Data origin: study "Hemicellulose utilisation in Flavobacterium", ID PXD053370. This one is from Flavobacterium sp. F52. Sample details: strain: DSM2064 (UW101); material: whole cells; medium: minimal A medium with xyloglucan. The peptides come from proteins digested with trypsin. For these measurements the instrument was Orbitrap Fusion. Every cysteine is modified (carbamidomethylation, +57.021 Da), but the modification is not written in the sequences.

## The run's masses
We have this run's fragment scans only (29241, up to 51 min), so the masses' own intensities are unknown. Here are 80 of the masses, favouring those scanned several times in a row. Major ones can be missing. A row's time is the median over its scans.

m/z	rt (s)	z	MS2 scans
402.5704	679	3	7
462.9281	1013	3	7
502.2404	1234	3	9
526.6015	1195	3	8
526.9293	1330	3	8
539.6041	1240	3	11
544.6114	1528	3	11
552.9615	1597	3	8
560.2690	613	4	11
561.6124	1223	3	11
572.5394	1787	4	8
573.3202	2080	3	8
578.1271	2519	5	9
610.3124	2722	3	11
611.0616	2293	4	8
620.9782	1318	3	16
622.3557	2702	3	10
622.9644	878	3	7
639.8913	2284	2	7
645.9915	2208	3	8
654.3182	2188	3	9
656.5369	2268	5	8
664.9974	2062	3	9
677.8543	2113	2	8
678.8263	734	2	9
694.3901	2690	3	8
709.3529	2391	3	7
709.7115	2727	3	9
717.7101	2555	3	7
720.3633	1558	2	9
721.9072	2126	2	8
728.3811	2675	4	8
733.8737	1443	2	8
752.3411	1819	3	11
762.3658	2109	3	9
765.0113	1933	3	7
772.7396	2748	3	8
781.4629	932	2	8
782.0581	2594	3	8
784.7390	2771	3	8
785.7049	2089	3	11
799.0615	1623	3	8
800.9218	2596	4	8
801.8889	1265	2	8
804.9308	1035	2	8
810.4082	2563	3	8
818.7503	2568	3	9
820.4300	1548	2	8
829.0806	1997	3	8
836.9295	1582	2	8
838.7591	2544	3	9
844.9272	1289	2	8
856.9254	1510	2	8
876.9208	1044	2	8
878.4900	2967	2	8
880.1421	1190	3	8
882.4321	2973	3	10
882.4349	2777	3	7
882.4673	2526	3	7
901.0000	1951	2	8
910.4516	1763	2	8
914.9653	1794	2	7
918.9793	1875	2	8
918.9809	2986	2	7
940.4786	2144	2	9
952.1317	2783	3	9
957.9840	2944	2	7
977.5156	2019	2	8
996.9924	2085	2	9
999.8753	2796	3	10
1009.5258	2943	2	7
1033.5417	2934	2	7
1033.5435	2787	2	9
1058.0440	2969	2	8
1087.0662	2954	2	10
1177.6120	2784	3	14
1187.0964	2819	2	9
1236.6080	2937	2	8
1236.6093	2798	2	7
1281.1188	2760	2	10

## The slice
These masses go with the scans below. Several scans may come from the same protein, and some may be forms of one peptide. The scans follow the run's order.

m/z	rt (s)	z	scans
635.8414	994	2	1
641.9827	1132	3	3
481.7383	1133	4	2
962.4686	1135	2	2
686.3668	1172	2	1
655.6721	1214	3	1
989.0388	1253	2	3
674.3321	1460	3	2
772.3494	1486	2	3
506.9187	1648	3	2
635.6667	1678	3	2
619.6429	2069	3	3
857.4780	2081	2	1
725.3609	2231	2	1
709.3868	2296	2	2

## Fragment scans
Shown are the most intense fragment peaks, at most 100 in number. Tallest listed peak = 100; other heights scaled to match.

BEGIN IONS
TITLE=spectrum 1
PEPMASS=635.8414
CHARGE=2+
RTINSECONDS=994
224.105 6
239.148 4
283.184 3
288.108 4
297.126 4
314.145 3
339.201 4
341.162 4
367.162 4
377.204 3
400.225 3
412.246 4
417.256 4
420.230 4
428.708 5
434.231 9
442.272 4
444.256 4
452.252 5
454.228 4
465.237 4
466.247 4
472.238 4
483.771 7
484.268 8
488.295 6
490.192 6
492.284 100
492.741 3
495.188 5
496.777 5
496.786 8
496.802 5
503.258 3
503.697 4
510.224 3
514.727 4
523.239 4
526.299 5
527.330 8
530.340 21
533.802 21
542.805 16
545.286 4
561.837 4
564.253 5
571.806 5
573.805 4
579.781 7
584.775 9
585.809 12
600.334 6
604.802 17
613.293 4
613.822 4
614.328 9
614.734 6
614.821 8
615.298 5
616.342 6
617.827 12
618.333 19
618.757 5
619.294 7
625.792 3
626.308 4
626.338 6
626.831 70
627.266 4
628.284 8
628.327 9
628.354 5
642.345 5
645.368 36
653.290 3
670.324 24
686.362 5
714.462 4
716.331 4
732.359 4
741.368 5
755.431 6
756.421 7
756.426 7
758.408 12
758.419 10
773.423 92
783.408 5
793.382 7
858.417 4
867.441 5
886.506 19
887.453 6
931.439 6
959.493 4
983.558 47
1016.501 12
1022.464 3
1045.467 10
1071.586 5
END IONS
Leading candidate: EGTPIQDLNKR
ID confidence: near certain, 99%
Assigned peaks: 339.201 is internal-PIQ, 367.162 is b4-H2O, 400.225 is y3-NH3, 417.256 is y3, 454.228 is internal-PIQD, 483.771 is y8-NH3++, 484.268 is y8-NH3++ iso1, 492.284 is y8++, 530.340 is y4, 533.802 is y9-H2O++, 542.805 is y9++, 626.308 is b6, 626.831 is parent-H2O++, 645.368 is y5, 773.423 is y6, 886.506 is y7, 983.558 is y8

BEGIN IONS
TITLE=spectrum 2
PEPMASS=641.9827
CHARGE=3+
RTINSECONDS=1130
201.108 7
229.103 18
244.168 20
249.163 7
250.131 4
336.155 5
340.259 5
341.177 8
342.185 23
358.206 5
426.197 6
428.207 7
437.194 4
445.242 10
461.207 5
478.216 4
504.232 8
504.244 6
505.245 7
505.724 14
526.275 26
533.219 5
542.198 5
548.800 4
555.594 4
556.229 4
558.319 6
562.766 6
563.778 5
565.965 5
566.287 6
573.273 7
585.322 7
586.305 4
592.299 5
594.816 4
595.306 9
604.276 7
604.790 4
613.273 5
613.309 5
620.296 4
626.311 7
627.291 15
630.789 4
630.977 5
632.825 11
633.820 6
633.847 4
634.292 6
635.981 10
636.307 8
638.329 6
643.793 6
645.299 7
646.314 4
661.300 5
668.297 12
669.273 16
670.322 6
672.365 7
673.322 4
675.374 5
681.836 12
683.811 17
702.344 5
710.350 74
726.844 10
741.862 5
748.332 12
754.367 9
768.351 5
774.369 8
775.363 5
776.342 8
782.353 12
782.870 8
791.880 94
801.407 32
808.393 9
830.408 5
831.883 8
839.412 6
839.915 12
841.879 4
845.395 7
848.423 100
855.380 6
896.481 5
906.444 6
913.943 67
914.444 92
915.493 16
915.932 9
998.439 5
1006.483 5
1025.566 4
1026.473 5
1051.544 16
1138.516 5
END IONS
Leading candidate: PMLYGSSHHIENISNPK
ID confidence: near certain, 99%
Assigned peaks: 201.108 is a2, 229.103 is b2, 244.168 is y2, 341.177 is y3-NH3, 342.185 is b3, 358.206 is y3, 428.207 is y4-NH3, 437.194 is b8++, 445.242 is y4, 505.245 is b4, 505.724 is b9++, 526.275 is y9++, 558.319 is y5, 586.305 is y10-NH3++, 594.816 is y10++, 635.981 is parent-H2O+++, 636.307 is parent-NH3+++, 638.329 is y11++, 672.365 is y6, 673.322 is y12-NH3++, 681.836 is y12++, 683.811 is b12++, 710.350 is y13++, 775.363 is b14-NH3++, 782.870 is y14-H2O++, 791.880 is y14++, 801.407 is y7, 831.883 is b15-H2O++, 839.412 is y15-H2O++, 839.915 is y15-NH3++, 848.423 is y15++, 855.380 is b8-H2O, 896.481 is y8-H2O, 913.943 is y16++, 914.444 is y16++ iso1, 1051.544 is y9

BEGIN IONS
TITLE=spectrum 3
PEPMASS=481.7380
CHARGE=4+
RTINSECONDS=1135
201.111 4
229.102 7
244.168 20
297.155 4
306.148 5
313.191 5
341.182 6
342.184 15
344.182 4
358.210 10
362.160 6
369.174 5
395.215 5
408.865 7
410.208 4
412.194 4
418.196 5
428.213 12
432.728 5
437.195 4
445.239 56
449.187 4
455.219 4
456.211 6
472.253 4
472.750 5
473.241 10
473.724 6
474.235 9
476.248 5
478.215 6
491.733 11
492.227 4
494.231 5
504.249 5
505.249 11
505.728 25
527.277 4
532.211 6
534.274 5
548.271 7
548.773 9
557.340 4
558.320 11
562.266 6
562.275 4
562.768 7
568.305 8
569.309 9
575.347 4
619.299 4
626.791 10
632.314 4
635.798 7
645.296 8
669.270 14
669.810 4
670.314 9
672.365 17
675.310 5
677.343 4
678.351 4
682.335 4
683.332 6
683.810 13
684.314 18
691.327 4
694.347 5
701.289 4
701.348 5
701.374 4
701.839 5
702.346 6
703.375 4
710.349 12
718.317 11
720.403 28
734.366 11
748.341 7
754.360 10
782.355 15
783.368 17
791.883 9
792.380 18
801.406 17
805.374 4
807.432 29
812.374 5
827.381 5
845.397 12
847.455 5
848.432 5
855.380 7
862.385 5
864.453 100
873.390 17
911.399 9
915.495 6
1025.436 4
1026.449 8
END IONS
The same neutral mass as scan 2, at another charge and at about the same time. Recurring here: scan 2's y3, y4, y5, y6, y7, y13++, y14++ and y15++.
Leading candidate: PMLYGSSHHIENISNPK
ID confidence: near certain, 99%
Assigned peaks: 229.102 is b2, 244.168 is y2, 341.182 is y3-NH3, 342.184 is b3, 358.210 is y3, 418.196 is b11+++, 428.213 is y4-NH3, 437.195 is b8++, 445.239 is y4, 449.187 is internal-SSHH, 456.211 is b12+++, 494.231 is internal-HIEN, 505.249 is b4, 505.728 is b9++, 534.274 is a5, 558.320 is y5, 562.266 is b5, 562.275 is b10++, 626.791 is b11++, 672.365 is y6, 675.310 is b12-NH3++, 683.810 is b12++, 684.314 is b12++ iso1, 701.348 is y13-H2O++, 701.839 is y13-NH3++, 702.346 is y13-NH3++ iso1, 710.349 is y13++, 718.317 is b7-H2O, 783.368 is y14-NH3++, 791.883 is y14++, 801.406 is y7, 845.397 is a8, 848.432 is y15++, 855.380 is b8-H2O, 873.390 is b8

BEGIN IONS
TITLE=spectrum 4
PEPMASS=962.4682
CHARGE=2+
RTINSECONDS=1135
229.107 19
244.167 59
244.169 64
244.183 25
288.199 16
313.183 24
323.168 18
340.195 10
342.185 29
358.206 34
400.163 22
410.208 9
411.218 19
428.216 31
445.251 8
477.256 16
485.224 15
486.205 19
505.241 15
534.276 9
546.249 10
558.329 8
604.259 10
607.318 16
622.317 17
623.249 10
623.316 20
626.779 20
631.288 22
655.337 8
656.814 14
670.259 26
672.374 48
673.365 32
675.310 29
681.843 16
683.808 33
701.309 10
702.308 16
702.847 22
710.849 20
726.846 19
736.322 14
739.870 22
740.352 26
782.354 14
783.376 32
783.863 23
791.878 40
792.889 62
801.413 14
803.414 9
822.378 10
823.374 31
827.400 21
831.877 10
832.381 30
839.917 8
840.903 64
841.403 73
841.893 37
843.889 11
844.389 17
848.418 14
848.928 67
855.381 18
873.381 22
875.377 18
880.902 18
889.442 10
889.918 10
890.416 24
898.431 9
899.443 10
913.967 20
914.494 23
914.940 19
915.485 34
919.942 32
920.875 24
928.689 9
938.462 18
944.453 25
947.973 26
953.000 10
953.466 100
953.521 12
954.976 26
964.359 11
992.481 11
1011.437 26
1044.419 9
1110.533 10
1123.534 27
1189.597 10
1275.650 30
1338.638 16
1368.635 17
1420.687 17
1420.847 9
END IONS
The same neutral mass as scan 3, at another charge and at about the same time. The peaks in common include that scan's b12++, y2, y3, y5, y6, y7, y14++ and y15++.
Leading candidate: PMLYGSSHHIENISNPK
ID confidence: near certain, 99%
Assigned peaks: 244.167 is y2, 340.195 is y3-H2O, 342.185 is b3, 358.206 is y3, 428.216 is y4-NH3, 477.256 is a4, 505.241 is b4, 558.329 is y5, 631.288 is b6-H2O, 655.337 is y6-NH3, 672.374 is y6, 675.310 is b12-NH3++, 681.843 is y12++, 683.808 is b12++, 736.322 is b7, 740.352 is b13++, 783.376 is y14-NH3++, 783.863 is b14++, 791.878 is y14++, 801.413 is y7, 831.877 is b15-H2O++, 832.381 is b15-NH3++, 839.917 is y15-NH3++, 840.903 is b15++, 841.403 is b15++ iso1, 848.418 is y15++, 855.381 is b8-H2O, 873.381 is b8, 880.902 is b16-NH3++, 914.494 is y8, 953.466 is parent-H2O++, 1123.534 is b10, 1275.650 is y11

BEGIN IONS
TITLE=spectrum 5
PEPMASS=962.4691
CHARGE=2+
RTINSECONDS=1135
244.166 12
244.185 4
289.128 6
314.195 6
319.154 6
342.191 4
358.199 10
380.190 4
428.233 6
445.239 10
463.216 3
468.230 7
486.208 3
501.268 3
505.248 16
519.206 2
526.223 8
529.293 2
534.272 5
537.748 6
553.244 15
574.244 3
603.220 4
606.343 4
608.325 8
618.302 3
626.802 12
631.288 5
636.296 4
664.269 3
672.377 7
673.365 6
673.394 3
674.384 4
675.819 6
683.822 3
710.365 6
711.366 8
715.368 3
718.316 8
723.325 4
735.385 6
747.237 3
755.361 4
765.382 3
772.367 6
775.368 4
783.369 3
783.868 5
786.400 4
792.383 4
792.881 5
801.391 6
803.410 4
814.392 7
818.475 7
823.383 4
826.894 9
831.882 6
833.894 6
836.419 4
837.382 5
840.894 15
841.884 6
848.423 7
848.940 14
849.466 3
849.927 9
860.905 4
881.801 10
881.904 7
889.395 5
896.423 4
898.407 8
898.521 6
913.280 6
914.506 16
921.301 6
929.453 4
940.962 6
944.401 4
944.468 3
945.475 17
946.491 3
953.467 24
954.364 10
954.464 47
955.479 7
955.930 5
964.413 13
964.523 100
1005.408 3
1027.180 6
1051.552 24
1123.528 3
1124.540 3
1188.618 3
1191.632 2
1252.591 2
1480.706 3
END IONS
Same neutral mass as scan 3, at another charge and at about the same time. Shared peaks include scan 3's b4, b11++, b12++, y2, y4, y6, y13++ and y15++.
Leading candidate: PMLYGSSHHIENISNPK
ID confidence: near certain, 99%
Assigned peaks: 244.166 is y2, 314.195 is a3, 342.191 is b3, 445.239 is y4, 505.248 is b4, 626.802 is b11++, 631.288 is b6-H2O, 672.377 is y6, 683.822 is b12++, 710.365 is y13++, 718.316 is b7-H2O, 775.368 is b14-NH3++, 783.369 is y14-NH3++, 783.868 is b14++, 831.882 is b15-H2O++, 840.894 is b15++, 848.423 is y15++, 914.506 is y8, 953.467 is parent-H2O++, 1051.552 is y9, 1123.528 is b10, 1124.540 is b10 iso1, 1188.618 is y10, 1252.591 is b11

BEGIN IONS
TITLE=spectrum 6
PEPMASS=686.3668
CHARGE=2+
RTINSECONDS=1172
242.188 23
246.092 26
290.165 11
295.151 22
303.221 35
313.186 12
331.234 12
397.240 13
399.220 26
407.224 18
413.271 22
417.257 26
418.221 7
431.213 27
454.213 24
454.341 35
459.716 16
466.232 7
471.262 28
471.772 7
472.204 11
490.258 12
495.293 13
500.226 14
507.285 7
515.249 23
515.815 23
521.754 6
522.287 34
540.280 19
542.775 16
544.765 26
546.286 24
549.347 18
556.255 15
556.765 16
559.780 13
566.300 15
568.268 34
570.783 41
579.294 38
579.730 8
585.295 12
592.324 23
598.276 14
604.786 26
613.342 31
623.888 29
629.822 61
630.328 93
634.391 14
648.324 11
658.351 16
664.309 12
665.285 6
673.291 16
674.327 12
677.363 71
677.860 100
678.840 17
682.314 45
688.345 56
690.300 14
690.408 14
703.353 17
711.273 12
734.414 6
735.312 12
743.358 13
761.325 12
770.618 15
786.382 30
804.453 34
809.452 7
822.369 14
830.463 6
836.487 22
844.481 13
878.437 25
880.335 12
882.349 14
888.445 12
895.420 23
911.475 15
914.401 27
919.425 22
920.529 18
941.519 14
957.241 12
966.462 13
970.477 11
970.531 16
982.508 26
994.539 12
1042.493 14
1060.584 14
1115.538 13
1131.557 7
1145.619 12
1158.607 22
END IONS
Leading candidate: ITDTHNPVYAIK
ID confidence: near certain, 99%
Assigned peaks: 331.234 is y3, 431.213 is b4, 471.262 is y8++, 556.765 is b10++, 568.268 is b5, 570.783 is y10-NH3++, 579.294 is y10++, 629.822 is y11++, 630.328 is y11++ iso1, 664.309 is b6-H2O, 665.285 is b6-NH3, 677.363 is parent-H2O++, 677.860 is parent-NH3++, 682.314 is b6, 690.408 is y6, 804.453 is y7, 878.437 is b8, 941.519 is y8

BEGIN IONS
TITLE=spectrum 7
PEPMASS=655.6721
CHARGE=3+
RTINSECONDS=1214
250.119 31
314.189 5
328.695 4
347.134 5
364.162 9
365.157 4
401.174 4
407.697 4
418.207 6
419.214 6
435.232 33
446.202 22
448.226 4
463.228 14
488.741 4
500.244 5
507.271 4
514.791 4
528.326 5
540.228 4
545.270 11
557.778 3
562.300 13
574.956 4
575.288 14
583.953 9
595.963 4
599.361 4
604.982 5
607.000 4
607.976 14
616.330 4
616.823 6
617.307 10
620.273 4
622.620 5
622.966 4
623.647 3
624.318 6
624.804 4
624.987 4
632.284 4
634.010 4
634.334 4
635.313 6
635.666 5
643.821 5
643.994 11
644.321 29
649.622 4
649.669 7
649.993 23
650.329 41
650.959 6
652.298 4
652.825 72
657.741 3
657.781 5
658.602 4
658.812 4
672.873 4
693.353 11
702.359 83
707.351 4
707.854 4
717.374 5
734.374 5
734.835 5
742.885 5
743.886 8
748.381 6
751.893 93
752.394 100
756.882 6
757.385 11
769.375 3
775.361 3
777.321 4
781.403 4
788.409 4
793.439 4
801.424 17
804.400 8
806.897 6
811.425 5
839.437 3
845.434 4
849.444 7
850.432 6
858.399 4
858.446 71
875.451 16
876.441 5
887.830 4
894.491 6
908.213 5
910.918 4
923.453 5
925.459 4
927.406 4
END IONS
Leading candidate: no peptide assigned

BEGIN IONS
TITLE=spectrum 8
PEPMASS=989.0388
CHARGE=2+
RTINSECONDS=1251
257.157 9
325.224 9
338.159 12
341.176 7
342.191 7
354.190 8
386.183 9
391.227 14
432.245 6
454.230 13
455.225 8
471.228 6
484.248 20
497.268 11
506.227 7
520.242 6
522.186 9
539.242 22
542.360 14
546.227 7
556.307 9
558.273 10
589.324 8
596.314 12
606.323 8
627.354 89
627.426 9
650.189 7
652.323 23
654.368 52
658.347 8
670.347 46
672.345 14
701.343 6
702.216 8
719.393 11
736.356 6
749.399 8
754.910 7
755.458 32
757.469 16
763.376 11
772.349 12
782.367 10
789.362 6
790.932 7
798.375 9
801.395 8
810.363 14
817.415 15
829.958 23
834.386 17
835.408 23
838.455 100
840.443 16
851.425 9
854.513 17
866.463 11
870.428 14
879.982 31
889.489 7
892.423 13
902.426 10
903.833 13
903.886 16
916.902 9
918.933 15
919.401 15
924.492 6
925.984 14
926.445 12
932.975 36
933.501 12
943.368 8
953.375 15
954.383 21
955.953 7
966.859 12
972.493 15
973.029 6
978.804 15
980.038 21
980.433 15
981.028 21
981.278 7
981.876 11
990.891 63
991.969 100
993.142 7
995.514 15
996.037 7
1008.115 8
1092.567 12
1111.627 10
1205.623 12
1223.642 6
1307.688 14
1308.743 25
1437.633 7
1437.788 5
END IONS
Leading candidate: ISTPAAEPVQEVKPVQQR
ID confidence: very likely, 90%
Assigned peaks: 325.224 is internal-VKP, 454.230 is internal-EPVQ, 556.307 is y9++, 627.354 is y5, 652.323 is b7-H2O, 654.368 is y11++, 670.347 is b7, 755.458 is y6, 829.958 is y15-NH3++, 838.455 is y15++, 854.513 is y7, 866.463 is b9, 879.982 is y16-H2O++, 980.038 is parent-H2O++, 1111.627 is y9, 1205.623 is b12-NH3

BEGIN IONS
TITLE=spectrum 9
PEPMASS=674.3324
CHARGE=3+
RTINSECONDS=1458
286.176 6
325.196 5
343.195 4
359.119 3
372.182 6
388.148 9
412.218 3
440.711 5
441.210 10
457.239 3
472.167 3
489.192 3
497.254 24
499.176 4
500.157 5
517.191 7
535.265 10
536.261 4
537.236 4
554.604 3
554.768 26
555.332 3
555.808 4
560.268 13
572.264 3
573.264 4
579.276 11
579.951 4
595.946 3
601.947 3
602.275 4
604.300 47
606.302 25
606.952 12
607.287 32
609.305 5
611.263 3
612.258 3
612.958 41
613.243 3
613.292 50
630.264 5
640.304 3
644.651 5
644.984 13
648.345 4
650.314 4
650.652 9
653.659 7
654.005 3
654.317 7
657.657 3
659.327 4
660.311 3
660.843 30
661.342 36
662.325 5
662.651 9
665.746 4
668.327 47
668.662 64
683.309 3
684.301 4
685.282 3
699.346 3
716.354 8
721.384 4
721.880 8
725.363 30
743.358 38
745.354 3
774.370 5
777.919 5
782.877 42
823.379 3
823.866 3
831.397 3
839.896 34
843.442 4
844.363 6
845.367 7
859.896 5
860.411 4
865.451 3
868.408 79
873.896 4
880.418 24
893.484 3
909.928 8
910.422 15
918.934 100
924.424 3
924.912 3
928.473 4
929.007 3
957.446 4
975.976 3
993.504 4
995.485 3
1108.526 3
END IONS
Leading candidate: ALTGNDEIVDIHHAGTAMR
ID confidence: near certain, 99%
Assigned peaks: 286.176 is b3, 343.195 is b4, 359.119 is internal-NDE, 372.182 is y7++, 388.148 is internal-TGND, 440.711 is y8++, 457.239 is b5, 497.254 is y9++, 535.265 is y5, 554.768 is y10++, 572.264 is b6, 579.276 is y16+++, 604.300 is y11++, 606.302 is y6, 612.958 is y17+++, 613.292 is y17+++ iso1, 650.652 is y18+++, 660.843 is y12++, 661.342 is y12++ iso1, 668.327 is parent-H2O+++, 668.662 is parent-NH3+++, 699.346 is b13-H2O++, 716.354 is y13-H2O++, 725.363 is y13++, 743.358 is y7, 774.370 is y14-NH3++, 782.877 is y14++, 839.896 is y15++, 859.896 is y16-NH3++, 868.408 is y16++, 880.418 is y8, 909.928 is y17-H2O++, 910.422 is y17-NH3++, 918.934 is y17++, 993.504 is y9, 1108.526 is y10

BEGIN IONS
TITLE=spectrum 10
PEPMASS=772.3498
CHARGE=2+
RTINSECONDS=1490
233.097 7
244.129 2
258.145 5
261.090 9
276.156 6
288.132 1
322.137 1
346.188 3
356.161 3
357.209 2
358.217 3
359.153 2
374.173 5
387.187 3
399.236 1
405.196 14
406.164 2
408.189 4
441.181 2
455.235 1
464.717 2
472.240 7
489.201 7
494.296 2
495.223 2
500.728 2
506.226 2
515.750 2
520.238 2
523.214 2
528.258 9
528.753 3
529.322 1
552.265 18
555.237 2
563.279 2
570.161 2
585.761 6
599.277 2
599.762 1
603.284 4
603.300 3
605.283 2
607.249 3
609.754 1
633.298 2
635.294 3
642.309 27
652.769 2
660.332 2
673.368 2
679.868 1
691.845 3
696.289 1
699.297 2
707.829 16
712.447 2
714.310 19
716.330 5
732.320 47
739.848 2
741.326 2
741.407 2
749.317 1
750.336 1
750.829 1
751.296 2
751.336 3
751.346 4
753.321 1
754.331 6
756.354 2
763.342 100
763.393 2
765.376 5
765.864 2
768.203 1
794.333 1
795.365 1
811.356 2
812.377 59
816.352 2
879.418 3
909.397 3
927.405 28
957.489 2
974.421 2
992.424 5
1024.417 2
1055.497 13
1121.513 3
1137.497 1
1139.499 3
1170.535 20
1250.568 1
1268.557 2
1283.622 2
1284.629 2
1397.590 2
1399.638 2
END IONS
Leading candidate: EMLDKDPYFEEK
ID confidence: near certain, 99%
Assigned peaks: 233.097 is a2, 244.129 is internal-DK, 258.145 is y2-H2O, 261.090 is b2, 276.156 is y2, 356.161 is b3-H2O, 357.209 is internal-LDK, 359.153 is internal-DKD, 374.173 is b3, 387.187 is y3-H2O, 405.196 is y3, 408.189 is internal-PYF, 472.240 is internal-LDKD, 489.201 is b4, 523.214 is internal-DPYF, 528.258 is y8++, 552.265 is y4, 585.761 is y9++, 599.277 is b5-H2O, 633.298 is y10-H2O++, 642.309 is y10++, 699.297 is b11++, 707.829 is y11++, 714.310 is b6-H2O, 732.320 is b6, 763.342 is parent-H2O++, 795.365 is y6-NH3, 811.356 is b7-H2O, 812.377 is y6, 909.397 is y7-H2O, 927.405 is y7, 974.421 is b8-H2O, 992.424 is b8, 1055.497 is y8, 1139.499 is b9, 1170.535 is y9, 1268.557 is b10, 1283.622 is y10, 1284.629 is y10 iso1, 1397.590 is b11

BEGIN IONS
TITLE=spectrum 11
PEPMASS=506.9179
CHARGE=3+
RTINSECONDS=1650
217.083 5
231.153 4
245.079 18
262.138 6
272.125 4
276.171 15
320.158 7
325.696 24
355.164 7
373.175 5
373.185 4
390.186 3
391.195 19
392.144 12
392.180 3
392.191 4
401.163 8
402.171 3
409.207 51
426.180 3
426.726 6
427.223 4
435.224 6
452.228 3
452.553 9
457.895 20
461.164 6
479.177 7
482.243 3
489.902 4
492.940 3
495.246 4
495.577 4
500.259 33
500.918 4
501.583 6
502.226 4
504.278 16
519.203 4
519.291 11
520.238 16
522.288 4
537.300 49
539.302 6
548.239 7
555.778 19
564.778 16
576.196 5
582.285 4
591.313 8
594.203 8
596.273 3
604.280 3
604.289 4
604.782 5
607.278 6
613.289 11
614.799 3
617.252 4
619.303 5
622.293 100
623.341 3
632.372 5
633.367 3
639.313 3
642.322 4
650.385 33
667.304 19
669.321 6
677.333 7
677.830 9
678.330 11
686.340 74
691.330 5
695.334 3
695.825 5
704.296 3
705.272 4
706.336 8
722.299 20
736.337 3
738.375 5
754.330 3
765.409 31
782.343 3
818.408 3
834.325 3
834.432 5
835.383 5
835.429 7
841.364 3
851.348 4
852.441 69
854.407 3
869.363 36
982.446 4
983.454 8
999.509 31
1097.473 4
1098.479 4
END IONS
Leading candidate: FKDEFSDLKFDK
ID confidence: near certain, 99%
Assigned peaks: 262.138 is y2, 276.171 is b2, 325.696 is y5++, 373.185 is b3-H2O, 391.195 is b3, 392.144 is internal-DEF, 392.180 is y3-NH3, 409.207 is y3, 426.180 is b7-H2O++, 426.726 is y7++, 457.895 is y11+++, 479.177 is internal-DEFS, 500.259 is y8++, 500.918 is parent-H2O+++, 502.226 is b4-H2O, 504.278 is internal-DLKF, 519.291 is y4-H2O, 520.238 is b4, 537.300 is y4, 555.778 is b9++, 564.778 is y9++, 613.289 is y10-H2O++, 622.293 is y10++, 632.372 is y5-H2O, 639.313 is a5, 650.385 is y5, 667.304 is b5, 677.333 is y11-H2O++, 677.830 is y11-NH3++, 678.330 is y11-NH3++ iso1, 686.340 is y11++, 754.330 is b6, 765.409 is y6, 834.432 is y7-H2O, 841.364 is a7, 851.348 is b7-H2O, 852.441 is y7, 869.363 is b7, 982.446 is b8, 999.509 is y8

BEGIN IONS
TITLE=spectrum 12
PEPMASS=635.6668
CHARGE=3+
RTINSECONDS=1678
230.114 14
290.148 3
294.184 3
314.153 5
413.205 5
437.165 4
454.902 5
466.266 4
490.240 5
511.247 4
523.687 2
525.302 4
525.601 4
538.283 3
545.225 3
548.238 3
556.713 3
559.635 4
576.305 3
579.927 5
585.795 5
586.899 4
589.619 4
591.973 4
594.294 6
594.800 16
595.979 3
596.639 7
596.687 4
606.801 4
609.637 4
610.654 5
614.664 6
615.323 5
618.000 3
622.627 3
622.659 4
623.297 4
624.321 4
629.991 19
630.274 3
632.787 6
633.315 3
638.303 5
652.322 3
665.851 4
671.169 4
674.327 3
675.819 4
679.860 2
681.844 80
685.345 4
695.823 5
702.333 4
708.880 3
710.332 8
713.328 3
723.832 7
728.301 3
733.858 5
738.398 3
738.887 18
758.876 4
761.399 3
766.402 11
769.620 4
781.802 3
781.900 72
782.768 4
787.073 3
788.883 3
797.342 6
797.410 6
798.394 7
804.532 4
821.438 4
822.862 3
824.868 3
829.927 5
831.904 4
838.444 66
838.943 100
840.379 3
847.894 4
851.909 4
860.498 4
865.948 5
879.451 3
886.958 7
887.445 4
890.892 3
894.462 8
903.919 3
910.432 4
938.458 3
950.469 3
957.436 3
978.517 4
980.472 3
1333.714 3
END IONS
Leading candidate: TQISLPMRPDHGFLHR
ID confidence: near certain, 99%
Assigned peaks: 230.114 is b2, 413.205 is b4-NH3, 525.302 is b5-H2O, 624.321 is y10-H2O++, 629.991 is parent-NH3+++, 633.315 is y10++, 681.844 is y11++, 738.398 is y12++, 766.402 is y6, 781.900 is y13++, 797.410 is b14++, 829.927 is y14-NH3++, 838.444 is y14++, 838.943 is y14++ iso1, 865.948 is b15++

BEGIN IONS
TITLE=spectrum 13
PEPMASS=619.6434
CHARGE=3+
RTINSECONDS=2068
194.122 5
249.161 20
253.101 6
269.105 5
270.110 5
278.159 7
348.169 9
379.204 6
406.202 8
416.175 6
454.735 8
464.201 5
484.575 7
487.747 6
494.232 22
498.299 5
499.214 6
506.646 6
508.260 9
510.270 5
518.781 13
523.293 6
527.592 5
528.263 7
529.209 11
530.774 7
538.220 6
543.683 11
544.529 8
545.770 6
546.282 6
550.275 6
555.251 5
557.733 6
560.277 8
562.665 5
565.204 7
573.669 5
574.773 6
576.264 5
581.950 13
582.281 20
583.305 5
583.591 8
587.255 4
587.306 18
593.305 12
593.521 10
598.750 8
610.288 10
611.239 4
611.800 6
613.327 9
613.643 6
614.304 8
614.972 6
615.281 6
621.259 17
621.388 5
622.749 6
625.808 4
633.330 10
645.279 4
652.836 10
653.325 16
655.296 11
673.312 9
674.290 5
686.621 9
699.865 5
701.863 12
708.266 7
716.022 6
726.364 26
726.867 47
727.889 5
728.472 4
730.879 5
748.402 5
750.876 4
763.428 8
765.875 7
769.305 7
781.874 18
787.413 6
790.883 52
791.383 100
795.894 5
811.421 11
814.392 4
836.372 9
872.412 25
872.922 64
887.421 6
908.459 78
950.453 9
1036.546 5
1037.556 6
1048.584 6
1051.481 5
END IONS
Leading candidate: IYEFMHKPAFVFDGR
ID confidence: near certain, 99%
Assigned peaks: 249.161 is a2, 406.202 is b3, 416.175 is internal-FMH, 454.735 is y8++, 484.575 is y12+++, 494.232 is y4, 510.270 is y9-NH3++, 518.781 is y9++, 527.592 is y13+++, 550.275 is b9-H2O++, 581.950 is y14+++, 582.281 is y14+++ iso1, 587.306 is y10++, 593.305 is y5, 613.643 is parent-H2O+++, 652.836 is y11++, 726.364 is y12++, 781.874 is y13-H2O++, 790.883 is y13++, 811.421 is y7, 872.412 is y14++, 908.459 is y8, 1036.546 is y9, 1037.556 is y9 iso1

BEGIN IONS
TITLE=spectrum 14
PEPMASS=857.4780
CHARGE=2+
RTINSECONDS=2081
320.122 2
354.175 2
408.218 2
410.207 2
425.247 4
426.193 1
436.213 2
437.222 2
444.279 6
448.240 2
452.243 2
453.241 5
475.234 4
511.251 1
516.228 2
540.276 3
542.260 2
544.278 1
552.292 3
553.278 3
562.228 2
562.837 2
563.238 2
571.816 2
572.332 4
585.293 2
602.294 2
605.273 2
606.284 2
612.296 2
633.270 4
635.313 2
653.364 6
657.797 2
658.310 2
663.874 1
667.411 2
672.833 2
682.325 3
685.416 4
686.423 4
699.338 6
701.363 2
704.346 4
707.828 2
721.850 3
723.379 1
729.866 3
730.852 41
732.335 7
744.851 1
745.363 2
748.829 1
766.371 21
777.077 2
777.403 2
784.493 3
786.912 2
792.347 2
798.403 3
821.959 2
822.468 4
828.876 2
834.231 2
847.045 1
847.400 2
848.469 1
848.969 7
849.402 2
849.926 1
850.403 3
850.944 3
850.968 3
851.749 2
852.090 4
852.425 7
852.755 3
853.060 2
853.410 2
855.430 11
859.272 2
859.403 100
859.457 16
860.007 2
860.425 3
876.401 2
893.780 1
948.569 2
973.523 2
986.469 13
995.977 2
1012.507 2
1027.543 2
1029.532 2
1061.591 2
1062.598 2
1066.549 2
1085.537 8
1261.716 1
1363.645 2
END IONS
Leading candidate: APANVSLNYVIQPTVK
ID confidence: very likely, 90%
Assigned peaks: 354.175 is b4, 425.247 is a5, 436.213 is b5-NH3, 444.279 is y4, 453.241 is b5, 540.276 is b6, 572.332 is y5, 653.364 is b7, 667.411 is y6-H2O, 685.416 is y6, 784.493 is y7, 821.959 is y15++, 822.468 is y15++ iso1, 848.469 is parent-H2O++, 848.969 is parent-NH3++, 1012.507 is b10-NH3, 1029.532 is b10, 1061.591 is y9, 1062.598 is y9 iso1, 1261.716 is y11

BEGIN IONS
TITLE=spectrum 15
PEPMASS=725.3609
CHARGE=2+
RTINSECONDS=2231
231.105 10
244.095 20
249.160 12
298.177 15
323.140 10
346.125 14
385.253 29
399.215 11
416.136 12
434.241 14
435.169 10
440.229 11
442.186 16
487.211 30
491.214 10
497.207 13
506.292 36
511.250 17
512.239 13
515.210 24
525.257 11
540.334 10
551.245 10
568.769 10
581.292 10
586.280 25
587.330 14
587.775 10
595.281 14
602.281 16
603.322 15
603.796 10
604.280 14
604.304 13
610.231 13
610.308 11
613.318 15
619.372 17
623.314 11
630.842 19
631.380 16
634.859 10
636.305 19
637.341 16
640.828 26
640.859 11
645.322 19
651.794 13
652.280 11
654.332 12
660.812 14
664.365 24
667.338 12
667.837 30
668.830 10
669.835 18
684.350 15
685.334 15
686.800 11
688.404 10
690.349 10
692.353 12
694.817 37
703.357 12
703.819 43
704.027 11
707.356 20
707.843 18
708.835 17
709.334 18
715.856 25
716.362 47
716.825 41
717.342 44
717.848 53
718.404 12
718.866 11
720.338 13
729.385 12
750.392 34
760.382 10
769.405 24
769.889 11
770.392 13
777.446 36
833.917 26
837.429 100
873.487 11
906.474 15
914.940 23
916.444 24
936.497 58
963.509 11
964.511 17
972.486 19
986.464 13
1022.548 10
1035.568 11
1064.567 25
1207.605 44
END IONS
Leading candidate: NENGVVSFSMPIR
ID confidence: near certain, 99%
Assigned peaks: 244.095 is b2, 385.253 is y3, 497.207 is b5-NH3, 595.281 is b6-H2O, 603.322 is y5, 716.362 is parent-H2O++, 750.392 is y6, 837.429 is y7, 936.497 is y8, 1035.568 is y9

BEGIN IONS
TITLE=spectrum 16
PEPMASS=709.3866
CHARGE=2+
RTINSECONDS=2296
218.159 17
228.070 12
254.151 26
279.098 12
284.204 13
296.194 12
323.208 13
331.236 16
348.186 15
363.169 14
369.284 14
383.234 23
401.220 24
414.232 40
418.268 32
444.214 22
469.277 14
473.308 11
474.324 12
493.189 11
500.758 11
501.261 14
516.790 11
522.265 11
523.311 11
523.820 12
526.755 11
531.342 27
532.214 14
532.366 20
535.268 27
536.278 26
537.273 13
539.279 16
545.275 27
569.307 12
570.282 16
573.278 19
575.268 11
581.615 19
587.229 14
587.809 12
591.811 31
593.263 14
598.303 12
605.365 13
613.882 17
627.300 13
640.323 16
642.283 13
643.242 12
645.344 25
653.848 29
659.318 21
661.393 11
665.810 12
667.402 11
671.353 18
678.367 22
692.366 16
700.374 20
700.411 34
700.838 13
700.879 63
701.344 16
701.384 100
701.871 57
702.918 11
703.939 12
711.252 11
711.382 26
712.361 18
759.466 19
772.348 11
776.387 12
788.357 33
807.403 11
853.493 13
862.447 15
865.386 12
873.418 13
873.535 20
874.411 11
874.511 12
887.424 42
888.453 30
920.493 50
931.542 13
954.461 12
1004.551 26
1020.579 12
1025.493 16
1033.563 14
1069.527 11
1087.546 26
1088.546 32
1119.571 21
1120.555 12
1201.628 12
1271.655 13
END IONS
Leading candidate: KGLDMNEVLSLAK
ID confidence: near certain, 99%
Assigned peaks: 331.236 is y3, 414.232 is b4, 418.268 is y4, 444.214 is b8++, 500.758 is b9++, 501.261 is b9++ iso1, 531.342 is y5, 535.268 is b10-H2O++, 545.275 is b5, 591.811 is b11-H2O++, 642.283 is b6-NH3, 645.344 is y12++, 659.318 is b6, 700.374 is parent-H2O++, 700.879 is parent-NH3++, 701.384 is parent-NH3++ iso1, 759.466 is y7, 788.357 is b7, 887.424 is b8, 1004.551 is y9, 1069.527 is b10-H2O, 1087.546 is b10, 1088.546 is b10 iso1, 1119.571 is y10, 1271.655 is b12

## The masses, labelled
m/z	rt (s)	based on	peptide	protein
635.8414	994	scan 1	EGTPIQDLNKR	-
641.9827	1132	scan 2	PMLYGSSHHIENISNPK	-
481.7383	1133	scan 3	PMLYGSSHHIENISNPK	-
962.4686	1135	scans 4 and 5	PMLYGSSHHIENISNPK	-
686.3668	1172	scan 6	ITDTHNPVYAIK	-
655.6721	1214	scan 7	no label	-
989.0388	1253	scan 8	ISTPAAEPVQEVKPVQQR	-
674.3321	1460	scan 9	ALTGNDEIVDIHHAGTAMR	-
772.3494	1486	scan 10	EMLDKDPYFEEK	-
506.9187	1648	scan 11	FKDEFSDLKFDK	peptidylprolyl isomerase (A0AAC9GGM7)
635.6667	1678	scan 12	TQISLPMRPDHGFLHR	-
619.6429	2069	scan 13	IYEFMHKPAFVFDGR	-
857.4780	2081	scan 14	APANVSLNYVIQPTVK	-
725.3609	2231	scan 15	NENGVVSFSMPIR	-
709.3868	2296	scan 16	KGLDMNEVLSLAK	Glutamate dehydrogenase/leucine dehydrogenase (A0ABY0LZF2)